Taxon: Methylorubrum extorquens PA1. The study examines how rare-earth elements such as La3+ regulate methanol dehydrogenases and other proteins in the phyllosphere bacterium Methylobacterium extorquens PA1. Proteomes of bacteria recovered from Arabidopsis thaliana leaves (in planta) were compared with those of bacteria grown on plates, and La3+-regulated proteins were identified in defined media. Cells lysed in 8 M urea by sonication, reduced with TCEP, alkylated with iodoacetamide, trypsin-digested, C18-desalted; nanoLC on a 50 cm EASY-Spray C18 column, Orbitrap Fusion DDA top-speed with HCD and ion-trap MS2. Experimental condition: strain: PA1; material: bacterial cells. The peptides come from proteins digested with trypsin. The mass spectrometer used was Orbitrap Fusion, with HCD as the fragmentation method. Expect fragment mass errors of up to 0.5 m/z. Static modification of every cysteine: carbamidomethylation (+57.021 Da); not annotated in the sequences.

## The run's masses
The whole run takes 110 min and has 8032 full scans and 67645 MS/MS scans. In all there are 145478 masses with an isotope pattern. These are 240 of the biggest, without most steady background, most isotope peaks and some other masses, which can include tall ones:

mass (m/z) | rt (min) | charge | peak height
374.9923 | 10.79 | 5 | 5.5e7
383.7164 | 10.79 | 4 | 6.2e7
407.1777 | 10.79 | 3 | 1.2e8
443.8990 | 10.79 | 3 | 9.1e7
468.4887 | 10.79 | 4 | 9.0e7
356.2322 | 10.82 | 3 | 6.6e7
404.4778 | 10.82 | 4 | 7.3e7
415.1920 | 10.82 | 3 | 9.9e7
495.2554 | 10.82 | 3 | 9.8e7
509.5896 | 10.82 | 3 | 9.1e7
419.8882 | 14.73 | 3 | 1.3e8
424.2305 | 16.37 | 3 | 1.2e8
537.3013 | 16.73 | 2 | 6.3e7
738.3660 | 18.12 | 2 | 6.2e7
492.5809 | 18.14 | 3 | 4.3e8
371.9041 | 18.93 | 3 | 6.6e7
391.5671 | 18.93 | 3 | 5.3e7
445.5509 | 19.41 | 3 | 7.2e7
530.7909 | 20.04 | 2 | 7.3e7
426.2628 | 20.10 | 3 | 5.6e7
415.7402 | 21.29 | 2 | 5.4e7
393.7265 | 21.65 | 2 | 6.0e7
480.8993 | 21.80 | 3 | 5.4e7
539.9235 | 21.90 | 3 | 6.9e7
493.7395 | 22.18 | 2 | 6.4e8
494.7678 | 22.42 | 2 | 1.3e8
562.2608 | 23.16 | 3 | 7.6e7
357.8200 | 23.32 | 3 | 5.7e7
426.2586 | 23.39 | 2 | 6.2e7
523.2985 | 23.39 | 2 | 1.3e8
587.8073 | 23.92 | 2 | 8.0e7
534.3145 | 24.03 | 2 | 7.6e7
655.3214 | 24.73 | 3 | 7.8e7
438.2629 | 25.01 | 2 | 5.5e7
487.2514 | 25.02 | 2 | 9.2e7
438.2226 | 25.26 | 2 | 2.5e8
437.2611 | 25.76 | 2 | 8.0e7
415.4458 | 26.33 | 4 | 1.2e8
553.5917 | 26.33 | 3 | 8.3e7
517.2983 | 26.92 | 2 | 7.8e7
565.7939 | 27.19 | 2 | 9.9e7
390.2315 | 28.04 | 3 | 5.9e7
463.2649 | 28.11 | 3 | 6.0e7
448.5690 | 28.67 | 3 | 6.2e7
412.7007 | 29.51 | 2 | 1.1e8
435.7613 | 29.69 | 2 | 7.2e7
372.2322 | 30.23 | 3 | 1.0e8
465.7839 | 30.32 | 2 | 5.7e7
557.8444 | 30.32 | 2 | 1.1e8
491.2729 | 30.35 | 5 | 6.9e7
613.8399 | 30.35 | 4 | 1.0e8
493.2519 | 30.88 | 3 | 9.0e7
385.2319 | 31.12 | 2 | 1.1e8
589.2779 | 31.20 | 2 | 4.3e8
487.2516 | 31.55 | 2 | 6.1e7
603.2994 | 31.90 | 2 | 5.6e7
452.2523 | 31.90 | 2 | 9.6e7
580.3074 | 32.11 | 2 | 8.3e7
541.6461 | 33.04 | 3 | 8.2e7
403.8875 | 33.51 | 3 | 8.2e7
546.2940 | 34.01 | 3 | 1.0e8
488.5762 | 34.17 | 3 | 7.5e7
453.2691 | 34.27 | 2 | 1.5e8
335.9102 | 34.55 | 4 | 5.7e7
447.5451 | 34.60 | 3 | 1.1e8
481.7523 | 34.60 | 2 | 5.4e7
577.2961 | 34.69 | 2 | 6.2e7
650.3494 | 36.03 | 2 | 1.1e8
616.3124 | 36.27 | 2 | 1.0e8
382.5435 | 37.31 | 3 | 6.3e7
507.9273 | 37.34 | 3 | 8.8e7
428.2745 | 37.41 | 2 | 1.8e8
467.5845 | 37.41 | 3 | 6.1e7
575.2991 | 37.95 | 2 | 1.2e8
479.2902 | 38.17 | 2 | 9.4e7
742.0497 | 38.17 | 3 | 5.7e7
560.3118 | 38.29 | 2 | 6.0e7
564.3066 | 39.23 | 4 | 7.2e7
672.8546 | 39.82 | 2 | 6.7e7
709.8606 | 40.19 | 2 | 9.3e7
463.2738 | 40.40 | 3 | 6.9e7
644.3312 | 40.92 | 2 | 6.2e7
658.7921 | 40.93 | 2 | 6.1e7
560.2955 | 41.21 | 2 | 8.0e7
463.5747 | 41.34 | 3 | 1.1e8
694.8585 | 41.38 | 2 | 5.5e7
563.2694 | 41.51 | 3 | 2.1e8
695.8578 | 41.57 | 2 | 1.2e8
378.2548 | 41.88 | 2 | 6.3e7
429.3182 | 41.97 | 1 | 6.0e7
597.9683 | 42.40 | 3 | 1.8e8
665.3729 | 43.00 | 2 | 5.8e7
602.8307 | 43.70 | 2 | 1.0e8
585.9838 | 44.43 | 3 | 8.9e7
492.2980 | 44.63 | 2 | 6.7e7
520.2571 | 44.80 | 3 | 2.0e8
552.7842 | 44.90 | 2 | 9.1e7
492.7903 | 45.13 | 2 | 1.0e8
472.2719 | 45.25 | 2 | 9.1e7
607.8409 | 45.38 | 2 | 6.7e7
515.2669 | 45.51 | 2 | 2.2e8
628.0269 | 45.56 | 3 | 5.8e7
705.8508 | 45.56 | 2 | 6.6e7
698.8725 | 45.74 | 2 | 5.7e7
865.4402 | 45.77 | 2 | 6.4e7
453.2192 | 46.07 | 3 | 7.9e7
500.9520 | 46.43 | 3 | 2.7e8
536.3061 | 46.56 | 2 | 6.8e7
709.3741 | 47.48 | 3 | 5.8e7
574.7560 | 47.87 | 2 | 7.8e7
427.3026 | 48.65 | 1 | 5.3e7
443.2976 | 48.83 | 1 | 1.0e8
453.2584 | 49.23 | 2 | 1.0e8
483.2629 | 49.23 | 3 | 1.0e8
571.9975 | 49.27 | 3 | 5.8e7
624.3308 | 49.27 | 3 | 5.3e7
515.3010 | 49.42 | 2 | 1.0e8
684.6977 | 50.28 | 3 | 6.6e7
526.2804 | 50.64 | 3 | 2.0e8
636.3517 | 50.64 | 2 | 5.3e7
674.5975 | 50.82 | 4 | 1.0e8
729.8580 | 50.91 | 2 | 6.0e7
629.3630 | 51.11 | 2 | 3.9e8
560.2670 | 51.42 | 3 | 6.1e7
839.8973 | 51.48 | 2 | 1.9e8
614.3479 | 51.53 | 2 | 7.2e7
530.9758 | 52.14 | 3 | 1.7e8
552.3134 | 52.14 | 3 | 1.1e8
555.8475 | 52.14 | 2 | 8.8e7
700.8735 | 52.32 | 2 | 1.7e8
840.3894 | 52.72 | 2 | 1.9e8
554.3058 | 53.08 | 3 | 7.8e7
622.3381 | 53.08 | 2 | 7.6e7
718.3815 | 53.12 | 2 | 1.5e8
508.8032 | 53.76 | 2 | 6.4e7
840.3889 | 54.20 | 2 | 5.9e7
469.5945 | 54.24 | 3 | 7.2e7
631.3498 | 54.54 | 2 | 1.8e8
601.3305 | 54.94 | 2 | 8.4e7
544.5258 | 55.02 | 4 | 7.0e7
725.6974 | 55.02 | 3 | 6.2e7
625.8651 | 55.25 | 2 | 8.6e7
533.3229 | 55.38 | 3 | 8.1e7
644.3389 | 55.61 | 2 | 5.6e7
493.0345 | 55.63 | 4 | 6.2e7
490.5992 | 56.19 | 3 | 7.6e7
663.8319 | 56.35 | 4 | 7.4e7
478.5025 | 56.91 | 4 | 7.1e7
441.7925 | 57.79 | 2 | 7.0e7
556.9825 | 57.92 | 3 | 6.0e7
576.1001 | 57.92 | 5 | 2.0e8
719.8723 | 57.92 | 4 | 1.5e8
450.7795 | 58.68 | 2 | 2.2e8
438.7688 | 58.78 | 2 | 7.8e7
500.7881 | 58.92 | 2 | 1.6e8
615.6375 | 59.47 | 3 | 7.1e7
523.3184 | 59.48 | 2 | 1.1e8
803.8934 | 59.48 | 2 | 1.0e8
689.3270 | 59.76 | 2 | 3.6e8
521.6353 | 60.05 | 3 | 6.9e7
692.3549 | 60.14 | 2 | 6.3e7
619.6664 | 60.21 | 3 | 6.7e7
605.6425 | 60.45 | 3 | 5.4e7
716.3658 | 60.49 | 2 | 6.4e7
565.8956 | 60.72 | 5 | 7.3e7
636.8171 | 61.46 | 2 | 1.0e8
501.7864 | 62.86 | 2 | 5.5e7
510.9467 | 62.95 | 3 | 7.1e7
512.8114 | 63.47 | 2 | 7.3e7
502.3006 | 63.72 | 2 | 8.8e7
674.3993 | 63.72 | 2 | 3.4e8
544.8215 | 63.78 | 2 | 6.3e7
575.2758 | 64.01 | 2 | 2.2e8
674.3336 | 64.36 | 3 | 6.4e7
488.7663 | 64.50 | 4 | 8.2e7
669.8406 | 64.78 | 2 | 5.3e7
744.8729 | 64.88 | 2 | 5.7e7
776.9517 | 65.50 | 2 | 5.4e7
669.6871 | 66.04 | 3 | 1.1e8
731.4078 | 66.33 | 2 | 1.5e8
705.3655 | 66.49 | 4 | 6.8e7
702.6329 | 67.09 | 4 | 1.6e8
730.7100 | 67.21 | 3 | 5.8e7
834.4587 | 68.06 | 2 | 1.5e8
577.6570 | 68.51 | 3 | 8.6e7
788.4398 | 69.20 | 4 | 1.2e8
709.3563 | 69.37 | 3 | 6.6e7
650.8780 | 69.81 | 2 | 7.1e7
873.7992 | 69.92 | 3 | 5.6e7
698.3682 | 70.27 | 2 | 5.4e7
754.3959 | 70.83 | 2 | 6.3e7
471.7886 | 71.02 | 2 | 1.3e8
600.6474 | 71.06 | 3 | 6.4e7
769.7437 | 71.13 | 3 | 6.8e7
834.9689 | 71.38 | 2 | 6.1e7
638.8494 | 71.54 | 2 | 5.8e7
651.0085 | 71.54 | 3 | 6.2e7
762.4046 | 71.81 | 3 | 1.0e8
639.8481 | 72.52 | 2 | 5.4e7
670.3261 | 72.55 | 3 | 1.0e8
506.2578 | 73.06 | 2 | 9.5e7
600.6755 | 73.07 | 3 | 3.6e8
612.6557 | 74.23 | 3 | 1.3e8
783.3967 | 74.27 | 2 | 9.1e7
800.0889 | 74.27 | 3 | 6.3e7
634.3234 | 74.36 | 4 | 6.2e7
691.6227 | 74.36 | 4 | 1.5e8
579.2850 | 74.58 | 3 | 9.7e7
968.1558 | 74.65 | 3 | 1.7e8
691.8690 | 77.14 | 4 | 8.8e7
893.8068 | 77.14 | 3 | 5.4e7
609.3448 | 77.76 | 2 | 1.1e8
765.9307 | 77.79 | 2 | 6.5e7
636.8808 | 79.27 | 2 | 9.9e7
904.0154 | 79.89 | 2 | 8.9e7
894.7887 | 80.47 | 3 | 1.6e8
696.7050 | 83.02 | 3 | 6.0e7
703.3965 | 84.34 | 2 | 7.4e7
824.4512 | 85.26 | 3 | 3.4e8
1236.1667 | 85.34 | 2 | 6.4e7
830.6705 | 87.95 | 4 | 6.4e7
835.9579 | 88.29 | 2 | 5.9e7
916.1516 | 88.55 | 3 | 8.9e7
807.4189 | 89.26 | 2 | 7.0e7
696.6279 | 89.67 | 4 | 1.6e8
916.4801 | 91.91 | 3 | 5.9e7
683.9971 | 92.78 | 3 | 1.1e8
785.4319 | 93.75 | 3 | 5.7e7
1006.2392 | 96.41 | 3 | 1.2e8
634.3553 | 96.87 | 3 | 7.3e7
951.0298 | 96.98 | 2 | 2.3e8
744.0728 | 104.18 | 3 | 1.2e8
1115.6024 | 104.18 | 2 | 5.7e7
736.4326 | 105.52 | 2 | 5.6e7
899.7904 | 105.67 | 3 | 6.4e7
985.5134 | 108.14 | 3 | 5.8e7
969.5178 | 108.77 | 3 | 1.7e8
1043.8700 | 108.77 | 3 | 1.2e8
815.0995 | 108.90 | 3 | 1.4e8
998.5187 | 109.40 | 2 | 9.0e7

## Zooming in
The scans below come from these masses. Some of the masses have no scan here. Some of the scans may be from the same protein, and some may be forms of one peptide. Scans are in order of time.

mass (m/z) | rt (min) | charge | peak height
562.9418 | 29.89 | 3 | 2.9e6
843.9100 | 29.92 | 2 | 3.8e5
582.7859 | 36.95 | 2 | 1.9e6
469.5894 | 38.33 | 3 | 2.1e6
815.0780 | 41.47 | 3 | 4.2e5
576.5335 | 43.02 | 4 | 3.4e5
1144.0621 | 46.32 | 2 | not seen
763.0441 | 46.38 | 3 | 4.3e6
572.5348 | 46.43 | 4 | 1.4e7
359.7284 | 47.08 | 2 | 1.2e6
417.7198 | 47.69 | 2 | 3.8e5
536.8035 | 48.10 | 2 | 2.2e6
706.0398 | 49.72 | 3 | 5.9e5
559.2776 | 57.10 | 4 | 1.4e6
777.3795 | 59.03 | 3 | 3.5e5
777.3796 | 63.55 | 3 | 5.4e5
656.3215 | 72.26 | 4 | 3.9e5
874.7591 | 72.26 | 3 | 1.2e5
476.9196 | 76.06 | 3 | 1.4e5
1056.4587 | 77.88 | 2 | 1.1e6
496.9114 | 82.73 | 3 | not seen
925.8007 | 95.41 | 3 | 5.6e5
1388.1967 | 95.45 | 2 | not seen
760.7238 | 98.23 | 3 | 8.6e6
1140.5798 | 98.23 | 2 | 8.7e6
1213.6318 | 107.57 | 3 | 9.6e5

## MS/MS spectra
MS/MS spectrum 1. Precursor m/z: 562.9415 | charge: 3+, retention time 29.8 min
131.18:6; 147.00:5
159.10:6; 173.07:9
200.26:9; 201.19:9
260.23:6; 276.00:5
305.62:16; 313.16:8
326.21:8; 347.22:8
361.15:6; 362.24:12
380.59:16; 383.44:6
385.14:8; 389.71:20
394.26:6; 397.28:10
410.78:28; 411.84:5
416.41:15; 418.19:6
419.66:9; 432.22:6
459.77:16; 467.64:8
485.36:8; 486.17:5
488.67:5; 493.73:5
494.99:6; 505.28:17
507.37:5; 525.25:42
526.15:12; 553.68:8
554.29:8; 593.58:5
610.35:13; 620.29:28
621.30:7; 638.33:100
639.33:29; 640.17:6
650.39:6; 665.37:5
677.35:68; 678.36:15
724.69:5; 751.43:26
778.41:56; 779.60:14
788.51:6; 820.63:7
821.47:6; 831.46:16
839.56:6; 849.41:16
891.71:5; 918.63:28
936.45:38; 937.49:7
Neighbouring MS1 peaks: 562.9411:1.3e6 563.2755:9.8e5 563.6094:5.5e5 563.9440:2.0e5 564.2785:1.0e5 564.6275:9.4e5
What each peak is: y1+ 147.00, y3+ 347.22, y4+ 418.19, y5+ 505.28, y6+ 620.29, y7+ 677.35, y8+ 778.41, y8++ 389.71, y9+ 849.41, y10+ 936.45, b3+ 326.21, b4+ 397.28, b7+ 638.33, b8+ 751.43, b9++ 419.66, y9-H2O++ 416.41, y10-H2O++ 459.77, b9-H2O++ 410.78, a7+ 610.35, b6+ or y11++ 525.25, y6+ M+1 621.30, b7+ M+1 639.33, y7+ M+1 678.36, y8+ M+1 779.60, y10+ M+1 937.49
Top hit: MGHAGAIISATGDSAAEK (0.99)
Protein: Succinate--CoA ligase [ADP-forming] subunit alpha (mtkB, A0A1S1P988, Methylorubrum extorquens)

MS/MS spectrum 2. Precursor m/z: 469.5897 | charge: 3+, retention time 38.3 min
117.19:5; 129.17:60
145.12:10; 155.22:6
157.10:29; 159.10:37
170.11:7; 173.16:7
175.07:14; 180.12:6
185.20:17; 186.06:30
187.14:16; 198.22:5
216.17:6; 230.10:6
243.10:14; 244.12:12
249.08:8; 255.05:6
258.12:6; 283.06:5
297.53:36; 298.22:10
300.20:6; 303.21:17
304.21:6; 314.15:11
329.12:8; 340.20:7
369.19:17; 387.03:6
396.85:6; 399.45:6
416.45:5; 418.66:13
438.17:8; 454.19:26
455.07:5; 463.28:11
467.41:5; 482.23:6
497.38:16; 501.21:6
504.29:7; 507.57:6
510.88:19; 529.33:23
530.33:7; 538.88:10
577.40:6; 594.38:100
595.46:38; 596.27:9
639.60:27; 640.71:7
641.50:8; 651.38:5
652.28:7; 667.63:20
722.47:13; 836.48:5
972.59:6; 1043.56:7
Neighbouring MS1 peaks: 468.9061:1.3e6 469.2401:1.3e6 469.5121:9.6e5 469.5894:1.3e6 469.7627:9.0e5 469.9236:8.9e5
What each peak is: y1+ 175.07, y3+ 329.12, y5+ 497.38, y6+ 594.38, y7+ 722.47, y9+ 836.48, y9++ 418.66, y10++ 454.19, y10+++ 303.21, y11++ 510.88, y13++ 639.60, b10++ 504.29, y1-H2O+ 157.10, y6-NH3+ 577.40, b3-H2O+ 369.19, b4-H2O+ 482.23, a2+ 173.16, imm W 159.10, y6+ M+1 595.46
Top hit: EAWLAGGKPPAPGR (0.99)
Protein: Cobaltochelatase subunit CobT (cobT, A0AAX3WCK7, Methylorubrum extorquens)

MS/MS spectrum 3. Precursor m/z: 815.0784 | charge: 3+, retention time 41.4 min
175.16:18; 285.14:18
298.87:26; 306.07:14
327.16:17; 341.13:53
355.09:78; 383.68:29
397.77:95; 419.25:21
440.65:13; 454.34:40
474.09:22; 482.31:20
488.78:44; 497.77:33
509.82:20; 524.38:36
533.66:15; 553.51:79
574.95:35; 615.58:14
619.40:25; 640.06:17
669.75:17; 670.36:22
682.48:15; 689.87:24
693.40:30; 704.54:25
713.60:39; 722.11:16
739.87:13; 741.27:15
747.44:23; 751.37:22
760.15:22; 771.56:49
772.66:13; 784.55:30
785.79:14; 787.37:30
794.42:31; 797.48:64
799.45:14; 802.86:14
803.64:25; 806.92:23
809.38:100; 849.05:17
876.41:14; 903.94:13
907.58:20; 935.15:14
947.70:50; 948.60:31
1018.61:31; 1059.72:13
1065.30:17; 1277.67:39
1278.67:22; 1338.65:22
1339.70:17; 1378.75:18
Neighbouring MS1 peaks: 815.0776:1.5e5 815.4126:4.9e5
What each peak is: y1+ 175.16, y3+ 419.25, y5+ 619.40, y6+ 747.44, y7+ 876.41, y8+ 947.70, y9+ 1018.61, y9++ 509.82, y12+ 1277.67, y13+ 1378.75, y13++ 689.87, b4+ 482.31, b7++ 341.13, b8+ 794.42, b8++ 397.77, b9+ 907.58, b10++ 497.77, b11++ 533.66, b14+ 1338.65, b15++ 713.60, b17++ 784.55, b18++ 849.05, y15-H2O++ 760.15, b3-H2O+ 327.16, b12-H2O++ 574.95, b15-H2O++ 704.54, b9++ or a4+ 454.34, y10++ or b5+ 553.51, p-H2O+++ 809.38, y12+ M+1 1278.67, b14+ M+1 1339.70
Top hit: RMGHAGAIISATGDSAAEKAEIMR (0.99)
Protein: Succinate--CoA ligase [ADP-forming] subunit alpha (mtkB, A0A1S1P988, Methylorubrum extorquens)

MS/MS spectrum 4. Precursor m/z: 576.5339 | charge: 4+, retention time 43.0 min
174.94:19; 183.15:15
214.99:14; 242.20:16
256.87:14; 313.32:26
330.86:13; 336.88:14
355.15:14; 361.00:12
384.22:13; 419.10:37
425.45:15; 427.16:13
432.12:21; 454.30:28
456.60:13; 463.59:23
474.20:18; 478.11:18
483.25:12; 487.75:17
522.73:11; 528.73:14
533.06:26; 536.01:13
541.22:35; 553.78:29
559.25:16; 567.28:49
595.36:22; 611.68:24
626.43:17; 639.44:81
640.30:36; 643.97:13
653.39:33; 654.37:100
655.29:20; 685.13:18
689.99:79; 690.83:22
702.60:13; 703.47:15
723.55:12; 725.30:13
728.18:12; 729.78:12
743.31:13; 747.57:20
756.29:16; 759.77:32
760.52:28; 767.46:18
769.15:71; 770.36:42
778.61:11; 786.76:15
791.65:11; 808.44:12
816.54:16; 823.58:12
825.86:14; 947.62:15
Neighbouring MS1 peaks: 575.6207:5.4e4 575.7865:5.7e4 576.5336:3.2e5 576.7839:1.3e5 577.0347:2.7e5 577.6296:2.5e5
Relative to scan 3, this peptide measures about 140.11 Da lighter. Recurring here: that scan's y1+, y3+, y6+, y8+ and y13++. Shifted by that mass: scan 3's b8+ to 654.37 (b7+ here), b9+ to 767.46 (b8+ here).
What each peak is: y1+ 174.94, y3+ 419.10, y6+ 747.57, y8+ 947.62, y12++ 639.44, y13++ 689.99, y14++ 725.30, y15++ 769.15, b6+ 541.22, b7+ 654.37, b8+ 767.46, b8++ 384.22, b7+ M+1 655.29
Top hit: M[+15.9949]GHAGAIISATGDSAAEKAEIMR (0.99)
Protein: Succinate--CoA ligase [ADP-forming] subunit alpha (mtkB, A0A1S1P988, Methylorubrum extorquens)

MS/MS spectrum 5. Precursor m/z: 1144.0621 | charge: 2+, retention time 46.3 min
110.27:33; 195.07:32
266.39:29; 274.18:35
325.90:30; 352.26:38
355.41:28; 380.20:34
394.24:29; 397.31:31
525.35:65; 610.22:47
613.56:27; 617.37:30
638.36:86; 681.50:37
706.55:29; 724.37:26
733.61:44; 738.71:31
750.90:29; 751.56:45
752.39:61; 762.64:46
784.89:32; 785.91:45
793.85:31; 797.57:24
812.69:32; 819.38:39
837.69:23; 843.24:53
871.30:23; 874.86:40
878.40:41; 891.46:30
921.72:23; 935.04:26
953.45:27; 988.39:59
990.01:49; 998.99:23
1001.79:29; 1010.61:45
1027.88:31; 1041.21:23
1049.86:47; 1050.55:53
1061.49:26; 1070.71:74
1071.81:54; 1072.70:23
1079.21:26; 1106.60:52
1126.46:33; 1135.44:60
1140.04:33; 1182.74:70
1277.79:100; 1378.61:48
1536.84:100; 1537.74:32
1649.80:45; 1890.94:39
Relative to scan 4, this peptide measures about 16.00 Da lighter. Moved by the same mass: scan 4's b6+ to 525.35, b7+ to 638.36, b8+ to 751.56.
What each peak is: y12+ 1277.79, y13+ 1378.61, y15+ 1536.84, y16+ 1649.80, y19+ 1890.94, b4+ 397.31, b6+ 525.35, b7+ 638.36, b8+ 751.56, b11+ 1010.61, b13+ 1182.74, b16++ 706.55, b20++ 935.04, y9-NH3+ 1001.79, y21-H2O++ 1041.21, b8-H2O+ 733.61, b10-H2O+ 891.46, p-H2O++ 1135.44, imm H 110.27, y15+ M+1 1537.74
Top hit: MGHAGAIISATGDSAAEKAEIMR (0.99)
Protein: Succinate--CoA ligase [ADP-forming] subunit alpha (mtkB, A0A1S1P988, Methylorubrum extorquens)

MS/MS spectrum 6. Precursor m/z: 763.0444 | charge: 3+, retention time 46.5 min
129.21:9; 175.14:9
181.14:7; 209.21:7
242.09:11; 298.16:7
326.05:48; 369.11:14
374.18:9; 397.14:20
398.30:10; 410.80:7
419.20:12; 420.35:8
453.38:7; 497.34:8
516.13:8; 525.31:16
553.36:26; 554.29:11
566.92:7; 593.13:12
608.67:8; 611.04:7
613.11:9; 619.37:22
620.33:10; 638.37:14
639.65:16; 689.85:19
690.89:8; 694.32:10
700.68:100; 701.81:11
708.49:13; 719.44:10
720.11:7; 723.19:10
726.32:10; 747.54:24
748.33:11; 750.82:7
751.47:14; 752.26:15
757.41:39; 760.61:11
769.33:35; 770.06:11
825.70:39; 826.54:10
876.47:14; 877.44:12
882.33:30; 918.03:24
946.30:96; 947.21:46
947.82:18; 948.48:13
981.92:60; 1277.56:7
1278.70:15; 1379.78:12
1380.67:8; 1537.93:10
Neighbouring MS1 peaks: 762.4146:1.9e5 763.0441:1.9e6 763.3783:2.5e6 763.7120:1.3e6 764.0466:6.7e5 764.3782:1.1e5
The same neutral mass as scan 5, at another charge and at about the same time. Recurring here: that scan's b4+, b6+, b7+, b8+ and y12+.
What each peak is: y1+ 175.14, y3+ 419.20, y5+ 619.37, y6+ 747.54, y6++ 374.18, y7+ 876.47, y10++ 553.36, y11++ 611.04, y12+ 1277.56, y12++ 639.65, y13++ 689.85, y15++ 769.33, y16++ 825.70, y17++ 882.33, y19++ 946.30, y20++ 981.92, y21+++ 700.68, y22+++ 719.44, b3+ 326.05, b4+ 397.14, b6+ 525.31, b7+ 638.37, b8+ 751.47, b9-H2O++ 410.80, a3+ 298.16, p-H2O+++ 757.41
Top hit: MGHAGAIISATGDSAAEKAEIMR (0.99)
Protein: Succinate--CoA ligase [ADP-forming] subunit alpha (mtkB, A0A1S1P988, Methylorubrum extorquens)

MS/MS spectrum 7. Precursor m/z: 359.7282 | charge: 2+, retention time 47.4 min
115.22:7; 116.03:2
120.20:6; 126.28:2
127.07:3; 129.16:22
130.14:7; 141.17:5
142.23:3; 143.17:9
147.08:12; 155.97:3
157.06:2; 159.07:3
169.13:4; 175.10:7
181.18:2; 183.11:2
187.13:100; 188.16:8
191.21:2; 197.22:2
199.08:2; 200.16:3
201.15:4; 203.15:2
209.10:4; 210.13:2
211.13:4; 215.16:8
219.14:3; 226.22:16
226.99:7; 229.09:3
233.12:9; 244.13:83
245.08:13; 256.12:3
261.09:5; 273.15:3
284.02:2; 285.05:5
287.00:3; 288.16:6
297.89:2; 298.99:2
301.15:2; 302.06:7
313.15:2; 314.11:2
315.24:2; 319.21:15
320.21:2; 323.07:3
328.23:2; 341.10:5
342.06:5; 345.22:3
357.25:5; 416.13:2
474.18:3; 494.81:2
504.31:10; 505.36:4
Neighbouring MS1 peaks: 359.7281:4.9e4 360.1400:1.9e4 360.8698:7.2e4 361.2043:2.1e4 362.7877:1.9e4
What each peak is: none
Top hit: no peptide assigned

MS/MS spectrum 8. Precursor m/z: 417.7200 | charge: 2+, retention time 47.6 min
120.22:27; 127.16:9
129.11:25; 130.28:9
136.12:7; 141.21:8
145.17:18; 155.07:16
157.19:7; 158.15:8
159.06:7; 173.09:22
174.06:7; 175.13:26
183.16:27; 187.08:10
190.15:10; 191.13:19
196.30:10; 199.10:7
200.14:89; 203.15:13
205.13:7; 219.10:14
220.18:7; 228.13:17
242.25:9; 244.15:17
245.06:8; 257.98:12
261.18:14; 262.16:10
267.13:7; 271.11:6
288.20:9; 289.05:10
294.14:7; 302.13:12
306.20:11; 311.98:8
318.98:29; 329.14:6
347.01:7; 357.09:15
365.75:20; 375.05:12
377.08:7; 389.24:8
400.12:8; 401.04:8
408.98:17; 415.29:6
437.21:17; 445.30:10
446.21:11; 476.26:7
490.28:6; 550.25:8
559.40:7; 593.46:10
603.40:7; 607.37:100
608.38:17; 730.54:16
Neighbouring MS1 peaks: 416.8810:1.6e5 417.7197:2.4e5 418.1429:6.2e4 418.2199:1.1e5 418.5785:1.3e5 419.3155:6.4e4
What each peak is: y1+ 175.13, y2+ 306.20, y3+ 437.21, y4+ 550.25, y5+ 607.37, b2+ 228.13, y1-H2O+ 157.19, y1-NH3+ 158.15, y2-H2O+ 288.20, b3-H2O+ 267.13, a2+ 200.14, p-H2O++ 408.98, y5+ M+1 608.38
Top hit: NLGLMMR (0.85)
Protein: Cobaltochelatase subunit CobT (cobT, A0AAX3WCK7, Methylorubrum extorquens)

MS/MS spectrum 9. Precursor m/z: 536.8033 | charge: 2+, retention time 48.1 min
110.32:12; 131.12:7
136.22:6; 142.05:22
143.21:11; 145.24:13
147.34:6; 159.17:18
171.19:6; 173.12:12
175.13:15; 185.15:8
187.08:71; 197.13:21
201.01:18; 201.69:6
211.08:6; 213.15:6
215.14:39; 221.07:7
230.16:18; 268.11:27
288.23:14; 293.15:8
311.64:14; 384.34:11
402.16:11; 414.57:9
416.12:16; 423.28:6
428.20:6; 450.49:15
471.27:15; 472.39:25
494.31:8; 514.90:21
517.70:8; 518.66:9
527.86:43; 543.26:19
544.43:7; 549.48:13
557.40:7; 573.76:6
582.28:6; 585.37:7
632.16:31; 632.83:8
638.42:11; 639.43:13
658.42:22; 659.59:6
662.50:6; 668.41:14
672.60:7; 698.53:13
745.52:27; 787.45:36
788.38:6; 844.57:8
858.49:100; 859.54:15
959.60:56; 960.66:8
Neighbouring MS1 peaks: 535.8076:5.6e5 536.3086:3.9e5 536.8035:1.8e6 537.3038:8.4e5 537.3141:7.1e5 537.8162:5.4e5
What each peak is: y1+ 175.13, y2+ 288.23, y4+ 472.39, y5+ 543.26, y6+ 658.42, y7+ 787.45, y8+ 858.49, y9+ 959.60, b2+ 215.14, y3-NH3+ 384.34, b2-H2O+ 197.13, b3-H2O+ 268.11, a2+ 187.08, p-H2O++ 527.86, y5+ M+1 544.43, y6+ M+1 659.59, y7+ M+1 788.38, y8+ M+1 859.54, y9+ M+1 960.66
Top hit: ITAEDAAILR (0.99)
Protein: Cobaltochelatase subunit CobT (cobT, A0AAX3WCK7, Methylorubrum extorquens)

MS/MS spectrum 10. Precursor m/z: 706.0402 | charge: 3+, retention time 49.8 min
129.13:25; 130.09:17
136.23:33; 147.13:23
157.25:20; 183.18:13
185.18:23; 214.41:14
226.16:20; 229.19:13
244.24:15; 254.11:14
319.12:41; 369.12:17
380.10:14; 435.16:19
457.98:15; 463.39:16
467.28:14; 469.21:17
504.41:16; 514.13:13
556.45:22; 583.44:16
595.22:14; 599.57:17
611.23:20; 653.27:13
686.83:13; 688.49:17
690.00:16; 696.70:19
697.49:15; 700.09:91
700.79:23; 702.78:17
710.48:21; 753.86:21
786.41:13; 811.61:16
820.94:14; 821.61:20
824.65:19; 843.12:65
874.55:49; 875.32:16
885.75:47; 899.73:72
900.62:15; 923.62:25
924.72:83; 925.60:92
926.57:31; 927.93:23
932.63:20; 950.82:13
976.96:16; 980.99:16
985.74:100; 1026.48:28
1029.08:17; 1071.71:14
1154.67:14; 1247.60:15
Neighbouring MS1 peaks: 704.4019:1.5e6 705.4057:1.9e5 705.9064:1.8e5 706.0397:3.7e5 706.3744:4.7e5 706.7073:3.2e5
What each peak is: y1+ 147.13, y3+ 319.12, y10+ 1071.71, y12++ 653.27, y14++ 753.86, y16++ 874.55, y18++ 980.99, b2+ 254.11, b3+ 369.12, b3++ 185.18, b5+ 611.23, b6+ 710.48, b7+ 811.61, b11+ 1247.60, b12++ 702.78, b14++ 786.41, b15++ 843.12, b16++ 899.73, b17++ 927.93, b18++ 985.74, a2+ 226.16, a1+ or y1-H2O+ 129.13, y16+++ or a5+ 583.44, p-H2O+++ 700.09, imm Y 136.23
Top hit: RPDIEVTYASDRPALIGDK (0.99)
Protein: Cobaltochelatase subunit CobT (cobT, A0AAX3WCK7, Methylorubrum extorquens)

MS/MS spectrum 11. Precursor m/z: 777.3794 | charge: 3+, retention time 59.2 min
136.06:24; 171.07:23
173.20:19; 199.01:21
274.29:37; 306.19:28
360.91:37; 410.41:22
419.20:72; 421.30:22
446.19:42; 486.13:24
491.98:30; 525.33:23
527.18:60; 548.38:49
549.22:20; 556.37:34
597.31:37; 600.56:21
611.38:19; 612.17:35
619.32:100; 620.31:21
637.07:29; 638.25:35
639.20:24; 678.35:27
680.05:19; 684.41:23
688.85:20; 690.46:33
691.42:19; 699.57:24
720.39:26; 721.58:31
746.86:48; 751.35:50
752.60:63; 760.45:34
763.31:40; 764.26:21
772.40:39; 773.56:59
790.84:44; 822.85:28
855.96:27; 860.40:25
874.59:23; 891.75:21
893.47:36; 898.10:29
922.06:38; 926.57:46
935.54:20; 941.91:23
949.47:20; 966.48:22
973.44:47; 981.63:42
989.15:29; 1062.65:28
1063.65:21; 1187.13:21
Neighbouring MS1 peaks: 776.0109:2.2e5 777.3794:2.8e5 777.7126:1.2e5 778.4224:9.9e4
What each peak is: none
Top hit: no confident match

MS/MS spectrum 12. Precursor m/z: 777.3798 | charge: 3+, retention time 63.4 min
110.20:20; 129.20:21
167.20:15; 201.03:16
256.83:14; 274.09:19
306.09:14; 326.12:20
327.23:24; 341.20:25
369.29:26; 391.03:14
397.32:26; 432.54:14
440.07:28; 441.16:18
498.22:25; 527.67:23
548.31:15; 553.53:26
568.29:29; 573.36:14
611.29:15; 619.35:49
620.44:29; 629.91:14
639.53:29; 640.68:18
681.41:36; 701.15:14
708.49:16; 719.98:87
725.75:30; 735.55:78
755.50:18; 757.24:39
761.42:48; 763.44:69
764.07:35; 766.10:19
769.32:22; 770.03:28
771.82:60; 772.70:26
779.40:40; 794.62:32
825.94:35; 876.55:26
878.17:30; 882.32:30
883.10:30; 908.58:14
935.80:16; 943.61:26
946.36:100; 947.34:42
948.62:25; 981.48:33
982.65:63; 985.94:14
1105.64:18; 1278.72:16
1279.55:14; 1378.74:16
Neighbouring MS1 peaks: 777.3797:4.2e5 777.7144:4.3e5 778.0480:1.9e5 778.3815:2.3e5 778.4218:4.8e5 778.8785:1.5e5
Relative to scan 6, the neutral mass is about 43.01 Da heavier. Recurring here: scan 6's y7+, y10++, y11++, y12++, y15++, y17++, y19++ and y20++. Shifted by that mass: that scan's b3+ to 369.29, b4+ to 440.07, b6+ to 568.29, b7+ to 681.41, b8+ to 794.62.
What each peak is: y2+ 306.09, y4+ 548.31, y5+ 619.35, y7+ 876.55, y10+ 1105.64, y10++ 553.53, y11++ 611.29, y12++ 639.53, y13+ 1378.74, y14++ 725.75, y15++ 769.32, y17++ 882.32, y19++ 946.36, y20++ 981.48, b3+ 369.29, b4+ 440.07, b6+ 568.29, b7+ 681.41, b8+ 794.62, b11++ 527.67, y18-H2O++ 908.58, b19-H2O++ 883.10, a3+ or b7++ 341.20, p-H2O+++ 771.82, imm H 110.20
Top hit: [+43.0058]-MGHAGAIISATGDSAAEKAEIMR (0.70)
Protein: Succinate--CoA ligase [ADP-forming] subunit alpha (mtkB, A0A1S1P988, Methylorubrum extorquens), if the peptide is right

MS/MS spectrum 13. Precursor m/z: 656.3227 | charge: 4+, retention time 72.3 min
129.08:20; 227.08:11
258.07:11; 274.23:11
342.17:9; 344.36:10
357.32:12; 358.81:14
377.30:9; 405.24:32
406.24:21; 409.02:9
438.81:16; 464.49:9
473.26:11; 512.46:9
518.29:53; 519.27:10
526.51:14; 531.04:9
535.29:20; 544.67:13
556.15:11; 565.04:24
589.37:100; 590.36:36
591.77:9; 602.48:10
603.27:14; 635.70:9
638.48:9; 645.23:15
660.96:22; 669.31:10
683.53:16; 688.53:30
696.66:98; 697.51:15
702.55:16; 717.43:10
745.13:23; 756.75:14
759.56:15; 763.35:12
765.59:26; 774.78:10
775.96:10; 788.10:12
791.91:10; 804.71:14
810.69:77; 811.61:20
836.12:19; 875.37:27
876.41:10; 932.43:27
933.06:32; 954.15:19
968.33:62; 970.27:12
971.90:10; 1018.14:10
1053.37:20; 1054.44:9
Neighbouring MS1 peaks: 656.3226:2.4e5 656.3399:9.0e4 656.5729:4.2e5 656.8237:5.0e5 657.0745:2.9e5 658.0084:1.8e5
What each peak is: y2+ 274.23, y3+ 405.24, y4+ 518.29, y5+ 589.37, y6+ 688.53, y7+ 759.56, b5+ 535.29, b12++ 660.96, b15++ 810.69, b16++ 875.37, b17++ 932.43, b18++ 968.33, b13++ or y19+++ 696.66, y14++ or b14++ 745.13, y4+ M+1 519.27, y5+ M+1 590.36
Top hit: GGKYENITDRADAPMEDAVALMVR (0.99)
Protein: Cobaltochelatase subunit CobT (cobT, A0AAX3WCK7, Methylorubrum extorquens)

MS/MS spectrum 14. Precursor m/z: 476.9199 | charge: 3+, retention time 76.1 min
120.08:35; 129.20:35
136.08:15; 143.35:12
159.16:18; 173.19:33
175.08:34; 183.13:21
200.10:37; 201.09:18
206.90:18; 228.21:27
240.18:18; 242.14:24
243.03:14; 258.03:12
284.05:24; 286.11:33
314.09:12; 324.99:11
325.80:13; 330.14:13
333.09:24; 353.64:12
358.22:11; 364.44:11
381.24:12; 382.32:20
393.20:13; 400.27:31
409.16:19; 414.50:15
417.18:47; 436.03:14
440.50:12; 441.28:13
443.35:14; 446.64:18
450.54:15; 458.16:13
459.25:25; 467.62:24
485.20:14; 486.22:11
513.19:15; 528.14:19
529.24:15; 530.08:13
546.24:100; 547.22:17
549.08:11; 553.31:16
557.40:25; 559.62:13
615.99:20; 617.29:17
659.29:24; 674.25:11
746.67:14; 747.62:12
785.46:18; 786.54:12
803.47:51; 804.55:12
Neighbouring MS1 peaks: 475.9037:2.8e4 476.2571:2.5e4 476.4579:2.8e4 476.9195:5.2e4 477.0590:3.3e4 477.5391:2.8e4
What each peak is: y1+ 175.08, y3+ 417.18, y4+ 546.24, y5+ 659.29, y7+ 803.47, b2+ 228.21, b4+ 400.27, b5+ 513.19, y2-NH3+ 286.11, a2+ 200.10, y4+ M+1 547.22, y7+ M+1 804.55
Top hit: NLDGLLGSLENQR (0.99)
Protein: Cobaltochelatase subunit CobT (cobT, A0AAX3WCK7, Methylorubrum extorquens)

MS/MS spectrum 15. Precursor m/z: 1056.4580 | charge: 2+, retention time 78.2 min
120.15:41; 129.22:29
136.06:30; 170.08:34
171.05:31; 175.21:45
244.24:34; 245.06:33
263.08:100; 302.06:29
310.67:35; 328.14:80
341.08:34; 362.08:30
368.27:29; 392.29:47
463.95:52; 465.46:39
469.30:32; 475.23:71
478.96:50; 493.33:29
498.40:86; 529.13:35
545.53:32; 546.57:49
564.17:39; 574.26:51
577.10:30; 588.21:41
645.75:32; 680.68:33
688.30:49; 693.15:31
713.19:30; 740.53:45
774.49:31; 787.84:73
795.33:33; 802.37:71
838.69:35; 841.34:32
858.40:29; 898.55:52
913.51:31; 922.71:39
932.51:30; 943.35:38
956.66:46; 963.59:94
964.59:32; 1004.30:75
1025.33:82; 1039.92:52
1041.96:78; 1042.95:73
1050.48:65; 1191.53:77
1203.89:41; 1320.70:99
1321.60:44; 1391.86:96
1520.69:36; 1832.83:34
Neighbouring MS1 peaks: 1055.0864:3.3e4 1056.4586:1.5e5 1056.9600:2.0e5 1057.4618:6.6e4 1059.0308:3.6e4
What each peak is: y1+ 175.21, y6+ 688.30, y8+ 963.59, y10+ 1191.53, y11+ 1320.70, y12+ 1391.86, y13+ 1520.69, b2+ 263.08, b3+ 392.29, b4+ 493.33, b4-H2O+ 475.23, b7-H2O+ 774.49, y8+ M+1 964.59, y11+ M+1 1321.60
Top hit: FDETVEAEDLCDAEELAR (0.99)
Protein: Cobaltochelatase subunit CobT (cobT, A0AAX3WCK7, Methylorubrum extorquens)

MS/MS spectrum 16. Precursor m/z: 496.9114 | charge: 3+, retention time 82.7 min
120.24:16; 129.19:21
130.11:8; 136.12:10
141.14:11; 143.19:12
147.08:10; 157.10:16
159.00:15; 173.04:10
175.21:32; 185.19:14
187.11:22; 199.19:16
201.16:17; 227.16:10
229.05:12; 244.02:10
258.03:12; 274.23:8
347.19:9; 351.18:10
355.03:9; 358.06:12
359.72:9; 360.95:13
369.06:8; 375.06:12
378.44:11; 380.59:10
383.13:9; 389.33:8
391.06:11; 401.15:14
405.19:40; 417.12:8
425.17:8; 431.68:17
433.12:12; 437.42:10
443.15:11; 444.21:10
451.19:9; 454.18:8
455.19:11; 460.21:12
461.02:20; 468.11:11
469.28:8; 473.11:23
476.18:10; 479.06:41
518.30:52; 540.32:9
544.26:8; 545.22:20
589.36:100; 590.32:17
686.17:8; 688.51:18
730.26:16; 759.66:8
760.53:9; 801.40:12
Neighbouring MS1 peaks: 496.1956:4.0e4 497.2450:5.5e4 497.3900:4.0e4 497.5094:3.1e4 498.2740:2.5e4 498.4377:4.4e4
Against scan 13, the neutral mass is about 1133.55 Da lighter. Shared peaks include that scan's y2+, y3+, y4+, y5+ and y6+. Shifted by that mass, divided by the ion's charge: that scan's b18++ to 401.15 (b8++ here).
What each peak is: y1+ 175.21, y2+ 274.23, y3+ 405.19, y4+ 518.30, y5+ 589.36, y6+ 688.51, b2+ 187.11, b3+ 258.03, b7+ 730.26, b8+ 801.40, b8++ 401.15, y1-H2O+ 157.10, y5+ M+1 590.32
Top hit: ADAPMEDAVALMVR (0.99)
Protein: Cobaltochelatase subunit CobT (cobT, A0AAX3WCK7, Methylorubrum extorquens)

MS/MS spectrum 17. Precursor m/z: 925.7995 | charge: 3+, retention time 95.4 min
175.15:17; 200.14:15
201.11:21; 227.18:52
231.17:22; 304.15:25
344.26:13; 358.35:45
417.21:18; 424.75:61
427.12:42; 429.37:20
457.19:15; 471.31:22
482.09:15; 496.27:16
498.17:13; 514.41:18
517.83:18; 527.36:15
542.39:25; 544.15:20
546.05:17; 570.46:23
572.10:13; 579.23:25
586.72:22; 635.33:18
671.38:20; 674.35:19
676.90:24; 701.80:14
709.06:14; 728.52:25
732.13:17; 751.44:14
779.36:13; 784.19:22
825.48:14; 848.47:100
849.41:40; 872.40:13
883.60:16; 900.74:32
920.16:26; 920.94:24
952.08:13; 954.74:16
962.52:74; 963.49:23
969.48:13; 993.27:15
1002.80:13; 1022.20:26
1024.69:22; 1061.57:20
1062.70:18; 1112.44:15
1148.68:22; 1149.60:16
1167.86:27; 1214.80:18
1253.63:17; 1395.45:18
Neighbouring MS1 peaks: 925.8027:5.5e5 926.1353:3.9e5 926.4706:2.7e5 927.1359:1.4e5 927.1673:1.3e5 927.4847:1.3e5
What each peak is: y1+ 175.15, y2+ 304.15, y3+ 417.21, y6+ 751.44, y7+ 848.47, y7++ 424.75, y8+ 962.52, y8++ 482.09, y9+ 1061.57, y10+ 1148.68, y19++ 1002.80, b2+ 227.18, b3+ 358.35, b4+ 457.19, b5+ 570.46, b9+ 900.74, a4+ 429.37, a5+ 542.39, p-H2O+++ 920.16, y7+ M+1 849.41, y8+ M+1 963.49, y10+ M+1 1149.60
Top hit: ILMVISDGAPVDDSTLSVNPGNYLER (0.99)
Protein: Cobaltochelatase subunit CobT (cobT, A0AAX3WCK7, Methylorubrum extorquens)

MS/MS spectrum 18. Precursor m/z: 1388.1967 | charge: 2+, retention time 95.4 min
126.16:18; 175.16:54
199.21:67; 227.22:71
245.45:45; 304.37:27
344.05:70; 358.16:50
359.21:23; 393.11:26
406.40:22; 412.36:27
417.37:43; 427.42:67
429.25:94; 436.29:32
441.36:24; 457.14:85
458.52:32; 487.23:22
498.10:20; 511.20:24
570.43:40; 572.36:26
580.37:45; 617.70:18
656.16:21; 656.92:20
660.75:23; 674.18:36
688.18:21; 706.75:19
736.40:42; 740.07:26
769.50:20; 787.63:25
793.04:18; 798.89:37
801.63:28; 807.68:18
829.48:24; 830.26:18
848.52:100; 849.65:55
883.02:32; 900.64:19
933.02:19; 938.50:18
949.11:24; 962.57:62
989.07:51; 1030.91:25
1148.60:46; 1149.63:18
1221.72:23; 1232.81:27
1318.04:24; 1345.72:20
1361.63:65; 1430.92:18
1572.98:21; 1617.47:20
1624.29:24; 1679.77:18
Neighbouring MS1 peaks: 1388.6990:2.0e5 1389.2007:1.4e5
The same neutral mass as scan 17, at another charge and at about the same time. Recurring here: scan 17's b5+, b9+, y1+, y2+, y3+, y7+, y8+ and y10+.
What each peak is: y1+ 175.16, y2+ 304.37, y3+ 417.37, y4+ 580.37, y7+ 848.52, y8+ 962.57, y10+ 1148.60, y15+ 1679.77, y17++ 938.50, b2+ 227.22, b3+ 358.16, b5+ 570.43, b8+ 829.48, b9+ 900.64, y12-NH3+ 1345.72, a2+ 199.21, y7+ M+1 849.65, y10+ M+1 1149.63
Top hit: ILMVISDGAPVDDSTLSVNPGNYLER (0.99)
Protein: Cobaltochelatase subunit CobT (cobT, A0AAX3WCK7, Methylorubrum extorquens)

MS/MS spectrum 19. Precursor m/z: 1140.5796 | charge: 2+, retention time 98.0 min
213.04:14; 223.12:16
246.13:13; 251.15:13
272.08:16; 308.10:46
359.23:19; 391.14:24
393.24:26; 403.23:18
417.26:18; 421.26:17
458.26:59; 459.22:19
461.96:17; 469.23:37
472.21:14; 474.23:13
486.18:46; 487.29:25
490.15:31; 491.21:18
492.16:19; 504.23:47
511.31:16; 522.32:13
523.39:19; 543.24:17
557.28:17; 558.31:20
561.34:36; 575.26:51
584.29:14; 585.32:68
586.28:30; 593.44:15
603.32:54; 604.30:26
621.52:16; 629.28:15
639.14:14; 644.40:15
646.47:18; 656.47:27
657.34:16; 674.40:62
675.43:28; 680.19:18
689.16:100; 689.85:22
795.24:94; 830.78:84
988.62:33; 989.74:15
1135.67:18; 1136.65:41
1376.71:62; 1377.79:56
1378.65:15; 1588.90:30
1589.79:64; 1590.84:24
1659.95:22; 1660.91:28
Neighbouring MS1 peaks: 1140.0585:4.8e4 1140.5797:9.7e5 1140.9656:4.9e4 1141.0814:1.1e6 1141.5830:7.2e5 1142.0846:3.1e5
What each peak is: y2+ 246.13, y3+ 359.23, y4+ 458.26, y6+ 644.40, y10+ 988.62, y11+ 1135.67, y14+ 1376.71, y14++ 689.16, y16+ 1588.90, y16++ 795.24, y17+ 1659.95, y17++ 830.78, b2+ 251.15, b3+ 308.10, b4+ 421.26, b5+ 522.32, b6+ 621.52, b4-H2O+ 403.23, b5-H2O+ 504.23, b6-H2O+ 603.32, b7-H2O+ 674.40, a2+ 223.12, a4+ 393.24, y4+ M+1 459.22, b6-H2O+ M+1 604.30, b7-H2O+ M+1 675.43, y10+ M+1 989.74, y14+ M+1 1377.79, y17+ M+1 1660.91
Top hit: SYGLTVAPDPGSFGSTVADVLAR (0.99)
Protein: Succinate--CoA ligase [ADP-forming] subunit alpha (mtkB, A0A1S1P988, Methylorubrum extorquens)

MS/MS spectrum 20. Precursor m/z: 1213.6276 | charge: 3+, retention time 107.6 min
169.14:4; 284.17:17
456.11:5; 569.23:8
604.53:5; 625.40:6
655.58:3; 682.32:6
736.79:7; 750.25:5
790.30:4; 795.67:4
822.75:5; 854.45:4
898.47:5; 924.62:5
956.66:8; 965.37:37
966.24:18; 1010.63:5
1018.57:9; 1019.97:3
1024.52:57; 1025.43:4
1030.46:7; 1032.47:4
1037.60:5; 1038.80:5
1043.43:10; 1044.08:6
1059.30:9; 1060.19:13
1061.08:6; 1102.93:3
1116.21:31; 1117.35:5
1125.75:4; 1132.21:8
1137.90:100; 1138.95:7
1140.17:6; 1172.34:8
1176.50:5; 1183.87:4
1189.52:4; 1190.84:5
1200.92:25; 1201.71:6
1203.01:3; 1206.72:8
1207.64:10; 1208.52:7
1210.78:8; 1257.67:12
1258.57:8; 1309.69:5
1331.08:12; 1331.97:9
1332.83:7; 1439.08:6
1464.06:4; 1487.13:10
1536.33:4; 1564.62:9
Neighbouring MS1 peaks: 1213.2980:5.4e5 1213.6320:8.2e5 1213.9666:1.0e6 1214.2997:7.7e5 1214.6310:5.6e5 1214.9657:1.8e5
What each peak is: none
Top hit: no peptide assigned

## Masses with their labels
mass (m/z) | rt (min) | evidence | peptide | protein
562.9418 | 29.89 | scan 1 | MGHAGAIISATGDSAAEK | mtkB
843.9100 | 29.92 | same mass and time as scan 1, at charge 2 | MGHAGAIISATGDSAAEK | mtkB
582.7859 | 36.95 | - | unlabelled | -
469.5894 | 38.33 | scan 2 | EAWLAGGKPPAPGR | cobT
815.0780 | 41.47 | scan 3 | RMGHAGAIISATGDSAAEKAEIMR | mtkB
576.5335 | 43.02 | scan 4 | M[+15.9949]GHAGAIISATGDSAAEKAEIMR | mtkB
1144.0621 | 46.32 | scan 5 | MGHAGAIISATGDSAAEKAEIMR | mtkB
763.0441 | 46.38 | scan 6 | MGHAGAIISATGDSAAEKAEIMR | mtkB
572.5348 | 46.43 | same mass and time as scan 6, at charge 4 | MGHAGAIISATGDSAAEKAEIMR | mtkB
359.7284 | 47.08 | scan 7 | unlabelled | -
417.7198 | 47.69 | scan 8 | NLGLMMR | cobT
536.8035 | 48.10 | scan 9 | ITAEDAAILR | cobT
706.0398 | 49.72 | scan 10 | RPDIEVTYASDRPALIGDK | cobT
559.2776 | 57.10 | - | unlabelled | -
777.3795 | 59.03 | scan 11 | unlabelled | -
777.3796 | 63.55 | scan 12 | [+43.0058]-MGHAGAIISATGDSAAEKAEIMR (uncertain) | mtkB, if the peptide is right
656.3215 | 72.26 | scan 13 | GGKYENITDRADAPMEDAVALMVR | cobT
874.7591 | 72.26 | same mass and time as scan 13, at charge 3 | GGKYENITDRADAPMEDAVALMVR | cobT
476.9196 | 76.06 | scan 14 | NLDGLLGSLENQR | cobT
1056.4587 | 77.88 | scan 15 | FDETVEAEDLCDAEELAR | cobT
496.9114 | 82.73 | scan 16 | ADAPMEDAVALMVR | cobT
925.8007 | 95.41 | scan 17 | ILMVISDGAPVDDSTLSVNPGNYLER | cobT
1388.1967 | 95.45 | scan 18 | ILMVISDGAPVDDSTLSVNPGNYLER | cobT
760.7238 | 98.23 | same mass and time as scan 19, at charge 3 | SYGLTVAPDPGSFGSTVADVLAR | mtkB
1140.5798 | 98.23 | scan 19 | SYGLTVAPDPGSFGSTVADVLAR | mtkB
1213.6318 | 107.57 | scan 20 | unlabelled | -

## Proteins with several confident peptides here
- Scans 1, 3, 4, 5, 6 and 19: 4 peptides of Succinate--CoA ligase [ADP-forming] subunit alpha (mtkB, A0A1S1P988, Methylorubrum extorquens). These scans cover residues 248-294 of its 296 residues. Scan 12 may belong here too.
- Scans 2, 8, 9, 10, 13, 14, 15, 16, 17 and 18: 9 peptides of Cobaltochelatase subunit CobT (cobT, A0AAX3WCK7, Methylorubrum extorquens). These scans cover residues 34-52, 62-71, 137-160, 190-202, 322-339, 467-480, 502-508 and 537-562 of its 635 residues.